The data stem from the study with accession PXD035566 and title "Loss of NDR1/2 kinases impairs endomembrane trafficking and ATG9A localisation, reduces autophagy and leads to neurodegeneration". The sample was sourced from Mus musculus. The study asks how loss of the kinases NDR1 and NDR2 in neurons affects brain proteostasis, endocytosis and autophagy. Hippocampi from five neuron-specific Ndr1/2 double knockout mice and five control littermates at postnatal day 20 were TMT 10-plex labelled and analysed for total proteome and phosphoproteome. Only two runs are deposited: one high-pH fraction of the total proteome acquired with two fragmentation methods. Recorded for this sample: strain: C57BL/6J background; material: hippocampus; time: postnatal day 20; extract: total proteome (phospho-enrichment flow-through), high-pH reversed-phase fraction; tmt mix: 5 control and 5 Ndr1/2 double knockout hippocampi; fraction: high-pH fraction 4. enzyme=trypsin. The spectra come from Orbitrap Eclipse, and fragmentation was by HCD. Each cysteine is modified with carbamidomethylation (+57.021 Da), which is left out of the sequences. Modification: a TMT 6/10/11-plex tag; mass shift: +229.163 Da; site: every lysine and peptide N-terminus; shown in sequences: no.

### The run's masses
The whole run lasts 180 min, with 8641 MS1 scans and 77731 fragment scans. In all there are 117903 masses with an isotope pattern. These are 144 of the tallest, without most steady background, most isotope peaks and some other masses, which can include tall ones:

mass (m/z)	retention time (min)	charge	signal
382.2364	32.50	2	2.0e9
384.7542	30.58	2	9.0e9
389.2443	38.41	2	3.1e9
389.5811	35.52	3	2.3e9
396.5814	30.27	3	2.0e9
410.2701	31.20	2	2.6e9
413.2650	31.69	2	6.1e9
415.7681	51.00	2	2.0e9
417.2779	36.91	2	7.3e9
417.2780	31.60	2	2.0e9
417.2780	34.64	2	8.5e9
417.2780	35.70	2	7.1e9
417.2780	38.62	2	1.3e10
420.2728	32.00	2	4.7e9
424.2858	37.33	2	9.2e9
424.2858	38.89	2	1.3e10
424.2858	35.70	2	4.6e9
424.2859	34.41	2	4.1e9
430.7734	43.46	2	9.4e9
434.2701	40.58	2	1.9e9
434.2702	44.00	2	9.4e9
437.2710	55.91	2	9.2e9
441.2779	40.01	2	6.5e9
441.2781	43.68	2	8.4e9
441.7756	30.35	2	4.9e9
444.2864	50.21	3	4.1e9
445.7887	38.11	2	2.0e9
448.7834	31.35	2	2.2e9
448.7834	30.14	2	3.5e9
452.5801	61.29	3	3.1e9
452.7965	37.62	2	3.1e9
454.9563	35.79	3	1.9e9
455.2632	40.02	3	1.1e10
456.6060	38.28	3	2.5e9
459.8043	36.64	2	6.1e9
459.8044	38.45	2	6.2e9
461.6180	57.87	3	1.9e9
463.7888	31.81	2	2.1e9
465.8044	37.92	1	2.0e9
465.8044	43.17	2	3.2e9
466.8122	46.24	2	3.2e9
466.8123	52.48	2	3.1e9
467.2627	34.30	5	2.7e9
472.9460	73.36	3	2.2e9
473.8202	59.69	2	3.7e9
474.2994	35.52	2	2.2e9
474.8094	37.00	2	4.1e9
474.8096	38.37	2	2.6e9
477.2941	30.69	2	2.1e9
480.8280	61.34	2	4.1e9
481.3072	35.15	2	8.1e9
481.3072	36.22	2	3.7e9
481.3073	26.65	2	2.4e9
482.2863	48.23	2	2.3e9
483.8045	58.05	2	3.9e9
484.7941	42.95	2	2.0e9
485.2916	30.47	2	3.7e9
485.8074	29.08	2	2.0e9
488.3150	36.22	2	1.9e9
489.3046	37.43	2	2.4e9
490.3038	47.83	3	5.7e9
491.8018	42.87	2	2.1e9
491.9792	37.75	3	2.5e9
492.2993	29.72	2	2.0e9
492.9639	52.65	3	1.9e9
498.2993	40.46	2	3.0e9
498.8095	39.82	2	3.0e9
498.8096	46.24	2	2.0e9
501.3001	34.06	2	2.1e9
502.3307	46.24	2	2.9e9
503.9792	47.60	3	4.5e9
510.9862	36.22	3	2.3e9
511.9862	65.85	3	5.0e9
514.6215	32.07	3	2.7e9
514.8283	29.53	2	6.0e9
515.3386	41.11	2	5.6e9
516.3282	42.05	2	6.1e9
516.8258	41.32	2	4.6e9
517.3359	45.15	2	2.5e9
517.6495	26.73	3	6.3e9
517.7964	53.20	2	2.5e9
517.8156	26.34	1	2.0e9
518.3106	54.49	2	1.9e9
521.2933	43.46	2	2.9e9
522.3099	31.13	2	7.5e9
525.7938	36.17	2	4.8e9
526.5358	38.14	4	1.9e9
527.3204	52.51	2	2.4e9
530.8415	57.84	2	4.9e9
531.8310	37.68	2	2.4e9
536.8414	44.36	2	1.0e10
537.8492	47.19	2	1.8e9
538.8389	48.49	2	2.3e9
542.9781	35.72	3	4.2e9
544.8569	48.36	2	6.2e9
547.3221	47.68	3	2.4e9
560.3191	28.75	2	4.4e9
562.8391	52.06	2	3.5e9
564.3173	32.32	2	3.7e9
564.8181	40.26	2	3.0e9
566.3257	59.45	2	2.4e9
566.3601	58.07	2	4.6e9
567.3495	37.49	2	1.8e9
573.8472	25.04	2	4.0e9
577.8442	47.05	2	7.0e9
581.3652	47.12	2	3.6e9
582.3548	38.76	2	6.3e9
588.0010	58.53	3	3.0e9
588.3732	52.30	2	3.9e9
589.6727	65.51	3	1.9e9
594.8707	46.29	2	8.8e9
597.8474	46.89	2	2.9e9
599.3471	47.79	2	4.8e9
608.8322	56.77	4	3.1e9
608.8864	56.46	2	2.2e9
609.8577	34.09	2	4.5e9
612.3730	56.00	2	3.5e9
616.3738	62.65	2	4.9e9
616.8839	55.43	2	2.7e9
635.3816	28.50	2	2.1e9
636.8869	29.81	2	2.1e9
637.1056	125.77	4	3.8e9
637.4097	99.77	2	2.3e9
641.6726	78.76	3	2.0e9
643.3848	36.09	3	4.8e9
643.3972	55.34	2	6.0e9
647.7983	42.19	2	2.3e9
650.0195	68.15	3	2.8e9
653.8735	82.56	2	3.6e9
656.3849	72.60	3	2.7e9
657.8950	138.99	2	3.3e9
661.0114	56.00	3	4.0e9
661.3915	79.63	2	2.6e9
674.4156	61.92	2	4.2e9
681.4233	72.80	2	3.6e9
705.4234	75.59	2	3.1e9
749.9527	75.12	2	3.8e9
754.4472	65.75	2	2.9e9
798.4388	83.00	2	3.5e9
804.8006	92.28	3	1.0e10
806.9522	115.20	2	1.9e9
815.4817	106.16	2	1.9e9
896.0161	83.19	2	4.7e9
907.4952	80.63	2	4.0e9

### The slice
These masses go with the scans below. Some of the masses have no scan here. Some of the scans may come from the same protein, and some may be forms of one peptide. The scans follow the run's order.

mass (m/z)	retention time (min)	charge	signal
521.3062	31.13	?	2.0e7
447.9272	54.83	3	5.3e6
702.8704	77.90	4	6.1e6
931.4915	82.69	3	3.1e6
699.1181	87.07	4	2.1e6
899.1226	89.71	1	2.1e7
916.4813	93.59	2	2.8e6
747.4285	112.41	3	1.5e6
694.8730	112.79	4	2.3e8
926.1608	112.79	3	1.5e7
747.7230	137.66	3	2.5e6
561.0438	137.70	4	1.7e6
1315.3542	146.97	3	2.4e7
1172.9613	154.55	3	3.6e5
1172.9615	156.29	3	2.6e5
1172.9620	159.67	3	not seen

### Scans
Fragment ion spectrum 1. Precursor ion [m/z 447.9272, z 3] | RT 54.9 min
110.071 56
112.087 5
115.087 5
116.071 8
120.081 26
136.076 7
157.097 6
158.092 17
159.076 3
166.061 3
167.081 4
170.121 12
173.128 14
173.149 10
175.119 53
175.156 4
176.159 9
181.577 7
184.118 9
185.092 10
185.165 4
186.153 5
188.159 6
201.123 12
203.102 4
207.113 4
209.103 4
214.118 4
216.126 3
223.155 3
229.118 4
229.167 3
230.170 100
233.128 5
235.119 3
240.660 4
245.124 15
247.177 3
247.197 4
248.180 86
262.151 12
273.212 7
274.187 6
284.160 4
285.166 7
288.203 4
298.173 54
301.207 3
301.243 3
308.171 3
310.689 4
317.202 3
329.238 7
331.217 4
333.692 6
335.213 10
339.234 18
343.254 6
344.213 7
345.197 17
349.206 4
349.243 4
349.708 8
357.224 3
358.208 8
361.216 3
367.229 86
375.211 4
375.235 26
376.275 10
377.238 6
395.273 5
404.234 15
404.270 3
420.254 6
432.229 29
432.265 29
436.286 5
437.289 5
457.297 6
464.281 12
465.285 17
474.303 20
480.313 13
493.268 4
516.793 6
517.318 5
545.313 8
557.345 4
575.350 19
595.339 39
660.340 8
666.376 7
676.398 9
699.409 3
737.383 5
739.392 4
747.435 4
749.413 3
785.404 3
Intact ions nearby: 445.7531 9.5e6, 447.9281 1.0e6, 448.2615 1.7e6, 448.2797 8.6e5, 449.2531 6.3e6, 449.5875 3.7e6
Putative peptide: HLDATTVLSR (confidence 99%)
Protein: ATP synthase F(1) complex catalytic subunit beta, mitochondrial (Atp5f1b, P56480)
Peaks accounted for: imm(H) (110.071) | imm(R-17) (112.087) | y1-17 (158.092) | TV-28 internal (173.128) | y1 (175.119) | b1^2 (184.118) | TT-18 internal (185.092) | TV internal (201.123) | TT internal (203.102) | LD internal (229.118) | whole tag (230.170) | b2^2 (240.660) | y2-17 (245.124) | y2 (262.151) | b3^2 (298.173) | b4^2 (333.692) | a1 (339.234) | y3-18 (357.224) | y3-17 (358.208) | b1 (367.229) | b5-18^2 (375.211) | y3 (375.235) | y4 (474.303) | b2 (480.313) | y5-18 (557.345) | y5 (575.350) | b3 (595.339) | b4 (666.376) | y6 (676.398) | y7 (747.435) | b5-18 (749.413)

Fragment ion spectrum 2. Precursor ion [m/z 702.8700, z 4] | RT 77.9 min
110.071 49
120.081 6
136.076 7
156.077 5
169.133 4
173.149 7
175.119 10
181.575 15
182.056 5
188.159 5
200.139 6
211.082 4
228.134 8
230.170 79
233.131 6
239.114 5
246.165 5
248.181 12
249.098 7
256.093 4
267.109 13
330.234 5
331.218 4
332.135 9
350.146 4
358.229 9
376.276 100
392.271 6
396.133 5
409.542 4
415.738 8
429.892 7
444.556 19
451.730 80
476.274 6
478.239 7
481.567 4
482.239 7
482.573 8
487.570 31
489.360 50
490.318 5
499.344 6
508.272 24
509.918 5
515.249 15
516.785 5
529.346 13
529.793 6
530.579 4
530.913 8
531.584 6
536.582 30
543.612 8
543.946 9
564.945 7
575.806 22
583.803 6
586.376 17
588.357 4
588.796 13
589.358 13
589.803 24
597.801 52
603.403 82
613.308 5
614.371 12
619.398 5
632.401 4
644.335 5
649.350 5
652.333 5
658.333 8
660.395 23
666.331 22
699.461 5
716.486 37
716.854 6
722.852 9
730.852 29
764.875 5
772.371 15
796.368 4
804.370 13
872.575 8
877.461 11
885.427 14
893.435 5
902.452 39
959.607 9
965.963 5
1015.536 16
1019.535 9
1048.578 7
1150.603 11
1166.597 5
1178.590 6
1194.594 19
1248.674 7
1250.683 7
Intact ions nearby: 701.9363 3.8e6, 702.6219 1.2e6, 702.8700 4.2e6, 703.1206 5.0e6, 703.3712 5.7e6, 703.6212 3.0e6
Putative peptide: TREGNDLYH[Oxidation]EM[Oxidation]IESGVINLK (confidence 65%)
Protein: ATP synthase F(1) complex catalytic subunit beta, mitochondrial (Atp5f1b, P56480), if the peptide is right
Peaks accounted for: imm(H) (110.071) | imm(Y) (136.076) | IN-28 internal (200.139) | IN internal (228.134) | whole tag (230.170) | b1 (331.218) | y1 (376.276) | b9^3 (444.556) | b6^2 (451.730) | b10^3 (487.570) | y2 (489.360) | b7^2 (508.272) | b11^3 (536.582) | y3-17 (586.376) | b8^2 (589.803) | y3 (603.403) | b9^2 (666.331) | y4-17 (699.461) | y4 (716.486) | b10^2 (730.852) | b11^2 (804.370) | y6 (872.575) | b6-17 (885.427) | b6 (902.452) | y7 (959.607) | b7 (1015.536) | a8 (1150.603) | b8 (1178.590)

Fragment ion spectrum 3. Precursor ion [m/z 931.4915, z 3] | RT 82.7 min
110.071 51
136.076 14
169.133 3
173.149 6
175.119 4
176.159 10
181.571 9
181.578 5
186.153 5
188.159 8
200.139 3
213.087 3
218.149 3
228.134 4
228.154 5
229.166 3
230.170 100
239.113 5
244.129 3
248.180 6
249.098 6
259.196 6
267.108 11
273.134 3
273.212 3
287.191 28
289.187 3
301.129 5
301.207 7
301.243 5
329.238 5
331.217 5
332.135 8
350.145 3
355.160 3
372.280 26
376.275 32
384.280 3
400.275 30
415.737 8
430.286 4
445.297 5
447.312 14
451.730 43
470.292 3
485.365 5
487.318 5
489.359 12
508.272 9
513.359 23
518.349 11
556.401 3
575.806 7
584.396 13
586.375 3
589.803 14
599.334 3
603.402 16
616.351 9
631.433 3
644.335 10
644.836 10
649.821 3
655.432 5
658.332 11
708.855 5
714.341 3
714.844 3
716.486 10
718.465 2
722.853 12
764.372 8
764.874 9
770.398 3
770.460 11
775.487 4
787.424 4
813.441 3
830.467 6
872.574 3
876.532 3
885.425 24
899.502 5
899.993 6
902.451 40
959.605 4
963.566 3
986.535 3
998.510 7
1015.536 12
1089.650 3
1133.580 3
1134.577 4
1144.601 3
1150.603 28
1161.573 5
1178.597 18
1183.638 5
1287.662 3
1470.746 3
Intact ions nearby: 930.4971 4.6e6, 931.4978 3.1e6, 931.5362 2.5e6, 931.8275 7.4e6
Putative peptide: TREGNDLYHEM[Oxidation]IESGVINLK (confidence 99%)
Protein: ATP synthase F(1) complex catalytic subunit beta, mitochondrial (Atp5f1b, P56480)
Peaks accounted for: imm(H) (110.071) | imm(Y) (136.076) | whole tag (230.170) | SGV internal (244.129) | b1 (331.217) | y1 (376.275) | b6^2 (451.730) | b2-17 (470.292) | b2 (487.318) | y2 (489.359) | b7^2 (508.272) | y3-17 (586.375) | b8^2 (589.803) | b3-17 (599.334) | y3 (603.402) | b9-17^2 (649.821) | b9^2 (658.332) | b10-17^2 (714.341) | b10-17^2 isotope (714.844) | y4 (716.486) | b10^2 (722.853) | b5-17 (770.398) | b5 (787.424) | y6 (872.574) | b6-17 (885.425) | b6 (902.451) | y7 (959.605) | b7-17 (998.510) | b7 (1015.536) | a8 (1150.603) | b8-17 (1161.573) | b8 (1178.597)

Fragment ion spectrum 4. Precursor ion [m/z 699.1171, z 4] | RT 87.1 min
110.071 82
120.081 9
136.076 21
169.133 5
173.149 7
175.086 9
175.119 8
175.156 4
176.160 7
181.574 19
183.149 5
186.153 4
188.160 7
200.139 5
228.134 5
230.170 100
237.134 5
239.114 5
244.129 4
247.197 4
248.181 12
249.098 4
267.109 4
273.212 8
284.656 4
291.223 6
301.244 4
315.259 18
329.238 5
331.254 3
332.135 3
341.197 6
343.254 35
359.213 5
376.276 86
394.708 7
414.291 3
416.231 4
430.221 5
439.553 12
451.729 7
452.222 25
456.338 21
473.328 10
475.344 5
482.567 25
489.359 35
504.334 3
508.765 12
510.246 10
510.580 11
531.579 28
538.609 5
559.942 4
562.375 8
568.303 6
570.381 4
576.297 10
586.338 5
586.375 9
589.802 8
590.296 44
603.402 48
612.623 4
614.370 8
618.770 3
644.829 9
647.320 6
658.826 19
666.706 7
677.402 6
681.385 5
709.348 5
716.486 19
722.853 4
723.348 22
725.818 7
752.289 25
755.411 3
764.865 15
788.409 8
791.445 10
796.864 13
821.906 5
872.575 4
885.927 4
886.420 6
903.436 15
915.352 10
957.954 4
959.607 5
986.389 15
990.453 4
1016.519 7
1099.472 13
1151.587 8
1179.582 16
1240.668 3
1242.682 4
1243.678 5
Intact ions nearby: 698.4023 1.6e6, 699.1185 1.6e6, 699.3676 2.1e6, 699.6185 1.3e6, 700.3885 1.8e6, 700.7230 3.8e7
Compared with scan 3, this peptide measures about 0.99 Da heavier. The peaks in common include that scan's y1, y2, y3, y4, y6 and y7. Shifted by that mass, divided by the ion's charge: that scan's b5 to 788.409, b6 to 903.436, b6^2 to 452.222, b7 to 1016.519, b7^2 to 508.765.
Putative peptide: TREGN[Deamidated]DLYHEM[Oxidation]IESGVINLK (confidence 95%)
Protein: ATP synthase F(1) complex catalytic subunit beta, mitochondrial (Atp5f1b, P56480)
Peaks accounted for: imm(H) (110.071) | imm(Y) (136.076) | IN-28 internal (200.139) | IN internal (228.134) | whole tag (230.170) | HE-28 internal (239.114) | SGV internal (244.129) | HE-18 internal (249.098) | HE internal (267.109) | y1 (376.276) | b5^2 (394.708) | b9^3 (439.553) | b6^2 (452.222) | b10^3 (482.567) | y2 (489.359) | b7^2 (508.765) | b11^3 (531.579) | y3-17 (586.375) | b8^2 (590.296) | y3 (603.402) | b9^2 (658.826) | y4 (716.486) | b10^2 (723.348) | b5 (788.409) | b11^2 (796.864) | y6 (872.575) | b6 (903.436) | y7 (959.607) | b7 (1016.519) | a8 (1151.587) | b8 (1179.582)

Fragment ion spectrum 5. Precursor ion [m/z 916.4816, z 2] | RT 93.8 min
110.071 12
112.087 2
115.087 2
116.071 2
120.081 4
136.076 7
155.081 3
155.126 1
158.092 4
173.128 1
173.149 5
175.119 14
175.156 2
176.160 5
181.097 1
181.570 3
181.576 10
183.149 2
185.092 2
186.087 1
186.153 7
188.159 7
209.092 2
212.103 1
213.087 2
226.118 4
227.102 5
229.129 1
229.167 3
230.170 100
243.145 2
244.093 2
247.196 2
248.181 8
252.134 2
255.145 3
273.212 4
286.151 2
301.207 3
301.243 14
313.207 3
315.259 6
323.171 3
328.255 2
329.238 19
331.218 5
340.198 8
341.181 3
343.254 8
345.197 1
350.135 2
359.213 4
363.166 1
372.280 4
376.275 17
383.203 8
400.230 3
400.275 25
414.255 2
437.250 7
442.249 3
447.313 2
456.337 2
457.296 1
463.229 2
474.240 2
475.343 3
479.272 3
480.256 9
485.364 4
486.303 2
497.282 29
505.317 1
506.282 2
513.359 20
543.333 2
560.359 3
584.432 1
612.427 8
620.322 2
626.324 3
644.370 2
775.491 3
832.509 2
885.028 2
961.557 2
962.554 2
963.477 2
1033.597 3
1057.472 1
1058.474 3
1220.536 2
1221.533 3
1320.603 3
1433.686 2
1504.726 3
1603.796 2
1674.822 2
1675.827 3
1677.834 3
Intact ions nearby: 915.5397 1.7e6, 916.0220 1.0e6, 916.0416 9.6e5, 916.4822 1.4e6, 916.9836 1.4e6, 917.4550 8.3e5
Putative peptide: VALVYGQ[Deamidated]MNEPPGAR (confidence 90%); else VALVYGQMN[Deamidated]EPPGAR (confidence 5%)
Localization is not certain.
Protein: ATP synthase F(1) complex catalytic subunit beta, mitochondrial (Atp5f1b, P56480)
Peaks accounted for, assuming the first: imm(R-17) (112.087) | imm(Y) (136.076) | y1-17 (158.092) | y1 (175.119) | PGA internal (226.118) | y2-17 (229.129) | whole tag (230.170) | PPG internal (252.134) | y3-17 (286.151) | a1 (301.243) | PPGA internal (323.171) | b1 (329.238) | YGQ[Deamidated] internal (350.135) | a2 (372.280) | y4-17 (383.203) | y4 (400.230) | b2 (400.275) | y5-17 (480.256) | a3 (485.364) | y5 (497.282) | b3 (513.359) | a4 (584.432) | b4 (612.427) | y6 (626.324) | b5 (775.491) | b6 (832.509) | b7 (961.557) | y10 (1057.472) | y11 (1220.536)

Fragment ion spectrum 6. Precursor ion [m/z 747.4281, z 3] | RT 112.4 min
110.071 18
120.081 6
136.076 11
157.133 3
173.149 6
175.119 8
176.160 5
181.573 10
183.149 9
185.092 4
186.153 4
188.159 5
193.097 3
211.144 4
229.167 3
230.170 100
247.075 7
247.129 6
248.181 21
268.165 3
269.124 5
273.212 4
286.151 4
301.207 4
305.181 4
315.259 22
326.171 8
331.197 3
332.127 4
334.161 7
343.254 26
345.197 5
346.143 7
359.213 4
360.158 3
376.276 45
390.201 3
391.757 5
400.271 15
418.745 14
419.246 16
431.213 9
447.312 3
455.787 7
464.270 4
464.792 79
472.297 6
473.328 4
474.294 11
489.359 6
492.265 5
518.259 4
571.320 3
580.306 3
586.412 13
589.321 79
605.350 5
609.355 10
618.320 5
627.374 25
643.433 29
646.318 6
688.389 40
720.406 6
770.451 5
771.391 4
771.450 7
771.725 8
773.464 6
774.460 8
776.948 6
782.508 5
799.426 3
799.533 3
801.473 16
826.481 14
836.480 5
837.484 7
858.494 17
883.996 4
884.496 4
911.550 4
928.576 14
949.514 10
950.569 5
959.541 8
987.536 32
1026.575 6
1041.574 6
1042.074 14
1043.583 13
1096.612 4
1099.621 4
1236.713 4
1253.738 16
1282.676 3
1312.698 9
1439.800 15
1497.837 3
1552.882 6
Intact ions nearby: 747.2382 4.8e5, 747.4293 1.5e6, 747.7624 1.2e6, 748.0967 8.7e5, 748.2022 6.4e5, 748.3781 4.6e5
Putative peptide: IMN[Deamidated]VIGEPIDERGPIK (confidence 99%)
Protein: ATP synthase F(1) complex catalytic subunit beta, mitochondrial (Atp5f1b, P56480)
Peaks accounted for: PI-28 internal (183.149) | PI internal (211.144) | whole tag (230.170) | MN[Deamidated] internal (247.075) | GPI internal (268.165) | ER internal (286.151) | a1 (315.259) | PID internal (326.171) | b1 (343.254) | MN[Deamidated]V internal (346.143) | y1 (376.276) | y5-17^2 (391.757) | y5^2 (400.271) | y6-18^2 (455.787) | y6^2 (464.792) | b2 (474.294) | y2 (489.359) | y3 (586.412) | b3 (589.321) | y9^2 (627.374) | y4 (643.433) | b4 (688.389) | y11^2 (720.406) | y12^2 (776.948) | y5-17 (782.508) | b12^2 (799.426) | y5 (799.533) | b5 (801.473) | y13^2 (826.481) | b6 (858.494) | y14^2 (883.996) | y14^2 isotope (884.496) | y6-17 (911.550) | y6 (928.576) | y15^2 (949.514) | a7 (959.541) | b7 (987.536) | y7-17 (1026.575) | y9-17 (1236.713) | y9 (1253.738) | b10 (1312.698) | y11 (1439.800) | y12 (1552.882)

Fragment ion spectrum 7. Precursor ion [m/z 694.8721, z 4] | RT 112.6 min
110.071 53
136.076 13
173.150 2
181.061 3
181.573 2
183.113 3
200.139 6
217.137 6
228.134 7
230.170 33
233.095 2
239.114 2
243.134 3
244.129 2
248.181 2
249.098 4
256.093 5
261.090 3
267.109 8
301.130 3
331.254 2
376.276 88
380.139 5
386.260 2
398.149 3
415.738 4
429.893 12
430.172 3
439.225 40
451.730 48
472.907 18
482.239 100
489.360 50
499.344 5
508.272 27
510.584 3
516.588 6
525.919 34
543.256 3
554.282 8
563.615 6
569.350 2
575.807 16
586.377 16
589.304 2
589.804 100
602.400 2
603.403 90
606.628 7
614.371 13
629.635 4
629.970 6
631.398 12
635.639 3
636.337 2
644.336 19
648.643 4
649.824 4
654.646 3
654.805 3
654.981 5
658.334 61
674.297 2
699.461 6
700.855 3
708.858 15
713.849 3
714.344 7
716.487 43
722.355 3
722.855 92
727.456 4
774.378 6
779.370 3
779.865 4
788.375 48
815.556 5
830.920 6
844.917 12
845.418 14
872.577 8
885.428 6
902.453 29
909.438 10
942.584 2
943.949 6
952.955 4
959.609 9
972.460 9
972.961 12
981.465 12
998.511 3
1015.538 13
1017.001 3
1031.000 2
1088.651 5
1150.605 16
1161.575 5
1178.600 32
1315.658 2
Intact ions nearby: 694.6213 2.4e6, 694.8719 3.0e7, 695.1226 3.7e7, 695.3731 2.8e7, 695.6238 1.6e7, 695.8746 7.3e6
Relative to scan 3, this peptide measures about 15.99 Da lighter. Shared peaks include that scan's b9^2, b10^2, y1, y2, y3, y4, y6 and y7.
Putative peptide: TREGNDLYHEMIESGVINLK (confidence 99%)
Protein: ATP synthase F(1) complex catalytic subunit beta, mitochondrial (Atp5f1b, P56480)
Peaks accounted for: imm(H) (110.071) | imm(Y) (136.076) | IN-28 internal (200.139) | IN internal (228.134) | whole tag (230.170) | EM-28 internal (233.095) | HE-28 internal (239.114) | IE internal (243.134) | SGV internal (244.129) | HE-18 internal (249.098) | EM internal (261.090) | HE internal (267.109) | YH internal (301.130) | y1 (376.276) | HEM-18 internal (380.139) | HEM internal (398.149) | YHE internal (430.172) | b9^3 (439.225) | b6^2 (451.730) | b10^3 (482.239) | y2 (489.360) | b7^2 (508.272) | b11^3 (525.919) | LYHE internal (543.256) | b12^3 (563.615) | y3-17 (586.377) | b8^2 (589.804) | y3 (603.403) | b13^3 (606.628) | b14^3 (635.639) | b9-17^2 (649.824) | b15^3 (654.646) | b15^3 isotope (654.981) | b9^2 (658.334) | y4-17 (699.461) | b10-18^2 (713.849) | b10-17^2 (714.344) | y4 (716.487) | b10^2 (722.855) | b11-18^2 (779.370) | b11-17^2 (779.865) | b11^2 (788.375) | y5 (815.556) | b12^2 (844.917) | b12^2 isotope (845.418) | y6 (872.577) | b6-17 (885.428) | b6 (902.453) | b13^2 (909.438) | y7-17 (942.584) | b14-18^2 (943.949) | b14^2 (952.955) | y7 (959.609) | b15-18^2 (972.460) | b15-17^2 (972.961) | b15^2 (981.465) | b7-17 (998.511) | b7 (1015.538) | b16^2 (1031.000) | y8 (1088.651) | a8 (1150.605) | b8-17 (1161.575) | b8 (1178.600) | b9 (1315.658)

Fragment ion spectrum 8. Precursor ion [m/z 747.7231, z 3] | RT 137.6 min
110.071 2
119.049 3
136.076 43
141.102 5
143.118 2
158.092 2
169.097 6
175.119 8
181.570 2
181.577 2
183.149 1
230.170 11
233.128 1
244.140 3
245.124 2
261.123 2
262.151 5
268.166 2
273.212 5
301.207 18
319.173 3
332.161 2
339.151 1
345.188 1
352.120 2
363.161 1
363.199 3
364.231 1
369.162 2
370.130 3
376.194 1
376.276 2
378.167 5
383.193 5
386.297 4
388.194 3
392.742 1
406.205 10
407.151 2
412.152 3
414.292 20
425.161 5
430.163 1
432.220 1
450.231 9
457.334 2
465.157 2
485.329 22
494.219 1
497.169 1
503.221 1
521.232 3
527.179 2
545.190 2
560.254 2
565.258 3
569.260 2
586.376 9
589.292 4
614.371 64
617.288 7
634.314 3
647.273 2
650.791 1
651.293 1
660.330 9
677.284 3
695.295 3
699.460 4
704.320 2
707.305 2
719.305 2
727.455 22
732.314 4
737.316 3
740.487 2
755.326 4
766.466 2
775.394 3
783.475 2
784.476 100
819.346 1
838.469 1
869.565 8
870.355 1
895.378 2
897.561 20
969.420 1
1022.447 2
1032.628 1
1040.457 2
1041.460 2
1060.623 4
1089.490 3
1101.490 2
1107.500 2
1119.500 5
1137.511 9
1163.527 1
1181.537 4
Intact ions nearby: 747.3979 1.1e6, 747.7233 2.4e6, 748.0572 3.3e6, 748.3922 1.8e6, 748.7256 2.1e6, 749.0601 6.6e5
Putative peptide: AIAELGIYPAVDPLDSTSR, carrying an aluminium ion in place of three protons (+23.958 Da) at an undetermined site (confidence 90%)
Protein: ATP synthase F(1) complex catalytic subunit beta, mitochondrial (Atp5f1b, P56480)
Peaks accounted for: imm(Y) (136.076) | PA-28 internal (141.102) | y1-17 (158.092) | PA internal (169.097) | y1 (175.119) | whole tag (230.170) | YP-28 internal (233.128) | y2-18 (244.140) | y2-17 (245.124) | YP internal (261.123) | y2 (262.151) | PAV internal (268.166) | a1 (273.212) | b1 (301.207) | YPA internal (332.161) | y3-18 (345.188) | y3 (363.199) | a2 (386.297) | PAVD[Cation:Al] internal (407.151) | b2 (414.292) | y4-18 (432.220) | y4 (450.231) | a3 (457.334) | D[Cation:Al]PLD internal (465.157) | b3 (485.329) | y5 (565.258) | a4 (586.376) | b4 (614.371) | PAVD[Cation:Al]PL internal (617.288) | y6-18 (660.330) | a5 (699.460) | b5 (727.455) | b6-18 (766.466) | y7 (775.394) | b6 (784.476) | a7 (869.565) | b7 (897.561) | a8 (1032.628) | b8 (1060.623) | y11-18 (1163.527) | y11 (1181.537)

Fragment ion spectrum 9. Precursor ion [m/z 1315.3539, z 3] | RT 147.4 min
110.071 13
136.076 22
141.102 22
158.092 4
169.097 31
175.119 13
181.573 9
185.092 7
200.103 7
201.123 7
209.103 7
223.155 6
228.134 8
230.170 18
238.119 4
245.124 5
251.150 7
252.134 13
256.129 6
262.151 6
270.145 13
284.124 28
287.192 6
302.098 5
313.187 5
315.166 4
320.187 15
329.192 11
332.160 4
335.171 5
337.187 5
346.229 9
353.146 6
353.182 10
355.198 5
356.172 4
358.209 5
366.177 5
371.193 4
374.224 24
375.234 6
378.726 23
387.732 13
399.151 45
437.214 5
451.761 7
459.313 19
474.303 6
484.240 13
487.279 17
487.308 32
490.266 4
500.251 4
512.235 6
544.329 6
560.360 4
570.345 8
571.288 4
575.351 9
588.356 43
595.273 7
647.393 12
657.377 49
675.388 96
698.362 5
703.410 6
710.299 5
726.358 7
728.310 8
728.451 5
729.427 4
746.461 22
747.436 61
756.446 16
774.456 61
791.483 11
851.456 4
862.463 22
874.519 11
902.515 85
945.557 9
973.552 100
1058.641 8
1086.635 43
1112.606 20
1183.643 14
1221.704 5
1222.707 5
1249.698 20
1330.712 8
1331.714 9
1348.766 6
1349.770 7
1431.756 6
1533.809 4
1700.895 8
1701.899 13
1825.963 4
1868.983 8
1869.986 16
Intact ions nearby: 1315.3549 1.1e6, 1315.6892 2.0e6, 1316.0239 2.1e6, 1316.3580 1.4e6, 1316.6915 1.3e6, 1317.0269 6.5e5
Relative to scan 1, this peptide measures about 2602.28 Da heavier. Shared peaks include scan 1's y1, y2, y3, y4, y5 and y7.
Putative peptide: GSITSVQAIYVPADDLTDPAPATTFAHLDATTVLSR (confidence 99%)
Protein: ATP synthase F(1) complex catalytic subunit beta, mitochondrial (Atp5f1b, P56480)
Peaks accounted for: imm(H) (110.071) | imm(Y) (136.076) | PA-28 internal (141.102) | y1-17 (158.092) | PA internal (169.097) | y1 (175.119) | QA internal (200.103) | SI internal (201.123) | AH internal (209.103) | HL-28 internal (223.155) | VQ internal (228.134) | whole tag (230.170) | y2-17 (245.124) | HL internal (251.150) | PAT-18 internal (252.134) | y2 (262.151) | PAT internal (270.145) | PAD internal (284.124) | b1 (287.192) | ADD internal (302.098) | QAI internal (313.187) | SVQ internal (315.166) | PAPA internal (337.187) | a2 (346.229) | FAH internal (356.172) | y3-17 (358.209) | HLD internal (366.177) | PATT internal (371.193) | b2 (374.224) | y3 (375.234) | PADD internal (399.151) | AHLD internal (437.214) | a3 (459.313) | y4 (474.303) | b3 (487.308) | PADDL internal (512.235) | a4 (560.360) | b4-18 (570.345) | y5 (575.351) | b4 (588.356) | a5 (647.393) | b5-18 (657.377) | b5 (675.388) | y7-18 (729.427) | a6 (746.461) | y7 (747.436) | b6-18 (756.446) | b6 (774.456) | y8 (862.463) | a7 (874.519) | b7 (902.515) | a8 (945.557) | b8 (973.552) | a9 (1058.641) | b9 (1086.635) | y10 (1112.606) | y11 (1183.643) | a10 (1221.704) | a10 isotope (1222.707) | b10 (1249.698) | y12 (1330.712) | y12 isotope (1331.714) | b11 (1348.766) | b11 isotope (1349.770) | y13 (1431.756) | y16 (1700.895) | y16 isotope (1701.899) | y18 (1868.983) | y18 isotope (1869.986)

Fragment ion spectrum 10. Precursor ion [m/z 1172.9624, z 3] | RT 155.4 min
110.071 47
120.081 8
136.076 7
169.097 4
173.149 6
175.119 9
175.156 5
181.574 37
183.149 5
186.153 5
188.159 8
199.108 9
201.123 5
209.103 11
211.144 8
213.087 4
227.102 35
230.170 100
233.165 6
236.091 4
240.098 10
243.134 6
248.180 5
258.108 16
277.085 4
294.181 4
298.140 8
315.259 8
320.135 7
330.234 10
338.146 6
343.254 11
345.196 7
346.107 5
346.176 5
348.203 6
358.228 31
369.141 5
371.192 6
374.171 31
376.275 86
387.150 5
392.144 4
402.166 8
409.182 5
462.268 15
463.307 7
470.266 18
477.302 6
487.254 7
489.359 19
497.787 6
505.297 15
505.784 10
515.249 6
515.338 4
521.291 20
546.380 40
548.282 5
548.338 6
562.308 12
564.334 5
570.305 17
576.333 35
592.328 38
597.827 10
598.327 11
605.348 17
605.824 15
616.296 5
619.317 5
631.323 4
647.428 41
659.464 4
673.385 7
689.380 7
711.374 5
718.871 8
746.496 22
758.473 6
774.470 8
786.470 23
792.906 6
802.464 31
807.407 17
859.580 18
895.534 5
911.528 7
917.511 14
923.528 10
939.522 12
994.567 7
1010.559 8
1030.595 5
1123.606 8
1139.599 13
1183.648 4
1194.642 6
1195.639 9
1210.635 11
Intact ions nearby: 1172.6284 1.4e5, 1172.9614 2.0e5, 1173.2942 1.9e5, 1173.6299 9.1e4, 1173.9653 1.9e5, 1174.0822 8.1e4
Putative peptide: QFAP[Oxidation]IHAEAPEFIEM[Oxidation]SVEQEILVTGIK (confidence 40%); else QFAPIH[Oxidation]AEAPEFIEM[Oxidation]SVEQEILVTGIK (confidence 25%)
Localization is not certain.
Protein: ATP synthase F(1) complex catalytic subunit beta, mitochondrial (Atp5f1b, P56480), if the peptide is right
Peaks accounted for, assuming the first: imm(H) (110.071) | imm(F) (120.081) | AP internal (169.097) | PE-28 internal (199.108) | VT internal (201.123) | HA internal (209.103) | PE internal (227.102) | whole tag (230.170) | EQ-18 internal (240.098) | IE internal (243.134) | EQ internal (258.108) | EM[Oxidation] internal (277.085) | EAP internal (298.140) | HAE-18 internal (320.135) | a1 (330.234) | HAE internal (338.146) | b1 (358.228) | EQE-18 internal (369.141) | QEI internal (371.192) | PEF internal (374.171) | y1 (376.275) | EQE internal (387.150) | HAEA internal (409.182) | b6^2 (470.266) | a2 (477.302) | PEFI internal (487.254) | y2 (489.359) | b2 (505.297) | b7^2 (505.784) | y3 (546.380) | a3 (548.338) | b8^2 (570.305) | b3 (576.333) | b9^2 (605.824) | PEFIE internal (616.296) | y4 (647.428) | b4 (689.380) | b11^2 (718.871) | y5 (746.496) | a5 (774.470) | b5 (802.464) | y6 (859.580) | a6 (911.528) | b6 (939.522) | b7 (1010.559) | b8 (1139.599) | b9 (1210.635)

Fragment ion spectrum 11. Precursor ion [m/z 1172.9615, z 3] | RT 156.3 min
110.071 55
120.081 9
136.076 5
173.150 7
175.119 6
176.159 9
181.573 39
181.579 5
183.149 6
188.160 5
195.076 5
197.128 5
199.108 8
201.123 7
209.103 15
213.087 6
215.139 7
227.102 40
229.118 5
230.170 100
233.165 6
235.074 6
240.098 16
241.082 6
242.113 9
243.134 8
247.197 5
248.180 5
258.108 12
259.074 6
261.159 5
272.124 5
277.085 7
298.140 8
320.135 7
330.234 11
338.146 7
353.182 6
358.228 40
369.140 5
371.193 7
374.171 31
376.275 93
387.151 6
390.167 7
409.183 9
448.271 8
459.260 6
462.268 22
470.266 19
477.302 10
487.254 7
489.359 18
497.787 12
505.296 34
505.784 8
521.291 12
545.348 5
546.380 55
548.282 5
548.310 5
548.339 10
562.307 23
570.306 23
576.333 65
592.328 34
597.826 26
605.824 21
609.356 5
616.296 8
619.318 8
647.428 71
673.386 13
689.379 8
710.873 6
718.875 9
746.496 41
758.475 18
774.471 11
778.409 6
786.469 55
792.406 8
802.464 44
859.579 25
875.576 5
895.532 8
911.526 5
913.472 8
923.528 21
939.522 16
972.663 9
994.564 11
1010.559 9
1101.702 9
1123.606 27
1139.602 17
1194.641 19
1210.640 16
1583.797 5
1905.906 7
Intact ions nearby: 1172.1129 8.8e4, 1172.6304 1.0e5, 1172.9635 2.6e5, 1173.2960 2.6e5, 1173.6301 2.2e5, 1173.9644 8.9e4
Putative peptide: QFAPIHAEAP[Oxidation]EFIEM[Oxidation]SVEQEILVTGIK (confidence 35%); else QFAPIH[Oxidation]AEAPEFIEM[Oxidation]SVEQEILVTGIK (confidence 25%); else QFAP[Oxidation]IHAEAPEFIEM[Oxidation]SVEQEILVTGIK (confidence 10%)
Localization is not certain.
Protein: ATP synthase F(1) complex catalytic subunit beta, mitochondrial (Atp5f1b, P56480), if the peptide is right
Peaks accounted for, assuming the first: imm(H) (110.071) | imm(F) (120.081) | VT internal (201.123) | HA internal (209.103) | IE-28 internal (215.139) | VE internal (229.118) | whole tag (230.170) | FI-28 internal (233.165) | M[Oxidation]S internal (235.074) | EQ-18 internal (240.098) | IE internal (243.134) | EQ internal (258.108) | EM[Oxidation]-18 internal (259.074) | FI internal (261.159) | AEA internal (272.124) | EM[Oxidation] internal (277.085) | HAE-18 internal (320.135) | a1 (330.234) | HAE internal (338.146) | QEI-18 internal (353.182) | b1 (358.228) | EQE-18 internal (369.140) | QEI internal (371.193) | y1 (376.275) | EQE internal (387.151) | P[Oxidation]EF internal (390.167) | HAEA internal (409.183) | b6^2 (462.268) | a2 (477.302) | y2 (489.359) | b7^2 (497.787) | b2 (505.296) | y3 (546.380) | PIHAE internal (548.282) | a3 (548.339) | b8^2 (562.307) | b3 (576.333) | b9^2 (597.826) | PIHAEA internal (619.318) | y4 (647.428) | b4 (673.386) | b11^2 (718.875) | y5 (746.496) | a5 (758.475) | b5 (786.469) | b12^2 (792.406) | y6 (859.579) | a6 (895.532) | b14^2 (913.472) | b6 (923.528) | y7 (972.663) | b7 (994.564) | y8 (1101.702) | b8 (1123.606) | b9 (1194.641) | b12 (1583.797)

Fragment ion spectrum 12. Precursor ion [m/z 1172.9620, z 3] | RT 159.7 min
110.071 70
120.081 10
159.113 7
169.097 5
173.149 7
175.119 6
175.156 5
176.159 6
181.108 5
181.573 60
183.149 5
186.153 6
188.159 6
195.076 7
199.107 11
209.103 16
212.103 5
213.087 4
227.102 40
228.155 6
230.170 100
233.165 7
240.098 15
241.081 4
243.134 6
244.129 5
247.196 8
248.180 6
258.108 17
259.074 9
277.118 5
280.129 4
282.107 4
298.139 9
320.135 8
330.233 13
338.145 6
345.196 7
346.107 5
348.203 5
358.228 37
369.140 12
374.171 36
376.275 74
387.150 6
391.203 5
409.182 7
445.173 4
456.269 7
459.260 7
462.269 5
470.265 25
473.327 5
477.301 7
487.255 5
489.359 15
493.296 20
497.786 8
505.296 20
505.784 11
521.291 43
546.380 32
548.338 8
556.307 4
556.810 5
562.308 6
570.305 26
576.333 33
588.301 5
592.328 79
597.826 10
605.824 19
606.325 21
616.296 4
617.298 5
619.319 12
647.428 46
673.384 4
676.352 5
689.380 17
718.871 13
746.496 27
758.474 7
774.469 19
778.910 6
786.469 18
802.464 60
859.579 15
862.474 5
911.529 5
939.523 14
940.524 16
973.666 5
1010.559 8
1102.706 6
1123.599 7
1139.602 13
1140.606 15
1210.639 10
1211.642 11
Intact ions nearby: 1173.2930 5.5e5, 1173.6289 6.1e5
Putative peptide: QFAP[Oxidation]IHAEAPEFIEM[Oxidation]SVEQEILVTGIK (confidence 55%)
Protein: ATP synthase F(1) complex catalytic subunit beta, mitochondrial (Atp5f1b, P56480), if the peptide is right
Peaks accounted for: imm(H) (110.071) | imm(F) (120.081) | AP internal (169.097) | HA-28 internal (181.108) | PE-28 internal (199.107) | HA internal (209.103) | PE internal (227.102) | whole tag (230.170) | EQ-18 internal (240.098) | IE internal (243.134) | EQ internal (258.108) | EF internal (277.118) | EAP-18 internal (280.129) | EAP internal (298.139) | HAE-18 internal (320.135) | a1 (330.233) | HAE internal (338.145) | b1 (358.228) | EQE-18 internal (369.140) | PEF internal (374.171) | y1 (376.275) | EQE internal (387.150) | HAEA internal (409.182) | b6^2 (470.265) | a2 (477.301) | PEFI internal (487.255) | y2 (489.359) | b2 (505.296) | b7^2 (505.784) | y3 (546.380) | a3 (548.338) | b8^2 (570.305) | b3 (576.333) | b9^2 (605.824) | b9^2 isotope (606.325) | PEFIE internal (616.296) | y4 (647.428) | b4 (689.380) | b11^2 (718.871) | y5 (746.496) | a5 (774.469) | b5 (802.464) | y6 (859.579) | a6 (911.529) | b6 (939.523) | b6 isotope (940.524) | b7 (1010.559) | b8 (1139.602) | b8 isotope (1140.606) | b9 (1210.639) | b9 isotope (1211.642)

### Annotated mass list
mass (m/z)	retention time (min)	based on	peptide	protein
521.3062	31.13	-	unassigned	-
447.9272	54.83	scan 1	HLDATTVLSR	Atp5f1b
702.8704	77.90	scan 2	TREGNDLYH[Oxidation]EM[Oxidation]IESGVINLK (uncertain)	Atp5f1b, if the peptide is right
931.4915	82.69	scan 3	TREGNDLYHEM[Oxidation]IESGVINLK	Atp5f1b
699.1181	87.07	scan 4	TREGN[Deamidated]DLYHEM[Oxidation]IESGVINLK	Atp5f1b
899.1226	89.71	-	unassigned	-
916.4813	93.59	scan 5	VALVYGQ[Deamidated]MNEPPGAR (site uncertain)	Atp5f1b
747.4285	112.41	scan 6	IMN[Deamidated]VIGEPIDERGPIK	Atp5f1b
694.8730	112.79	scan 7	TREGNDLYHEMIESGVINLK	Atp5f1b
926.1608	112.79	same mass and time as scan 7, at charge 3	TREGNDLYHEMIESGVINLK	Atp5f1b
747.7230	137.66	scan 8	AIAELGIYPAVDPLDSTSR plus an aluminium ion in place of three protons (+23.958 Da), site not determined	Atp5f1b
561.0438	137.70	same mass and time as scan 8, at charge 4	AIAELGIYPAVDPLDSTSR with an aluminium ion in place of three protons (+23.958 Da) (unlocalised)	Atp5f1b
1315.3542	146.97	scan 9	GSITSVQAIYVPADDLTDPAPATTFAHLDATTVLSR	Atp5f1b
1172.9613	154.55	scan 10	QFAP[Oxidation]IHAEAPEFIEM[Oxidation]SVEQEILVTGIK (only a guess)	Atp5f1b, if the peptide is right
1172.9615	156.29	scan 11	QFAPIHAEAP[Oxidation]EFIEM[Oxidation]SVEQEILVTGIK (only a guess)	Atp5f1b, if the peptide is right
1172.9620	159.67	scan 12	QFAP[Oxidation]IHAEAPEFIEM[Oxidation]SVEQEILVTGIK (uncertain)	Atp5f1b, if the peptide is right

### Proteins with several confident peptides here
- Scans 1, 3, 4, 5, 6, 7, 8 and 9: 6 peptides of ATP synthase F(1) complex catalytic subunit beta, mitochondrial (Atp5f1b, P56480). These scans cover residues 144-159, 240-259, 265-279 and 352-406 of its 529 residues. Scans 2, 10, 11 and 12 may belong here too.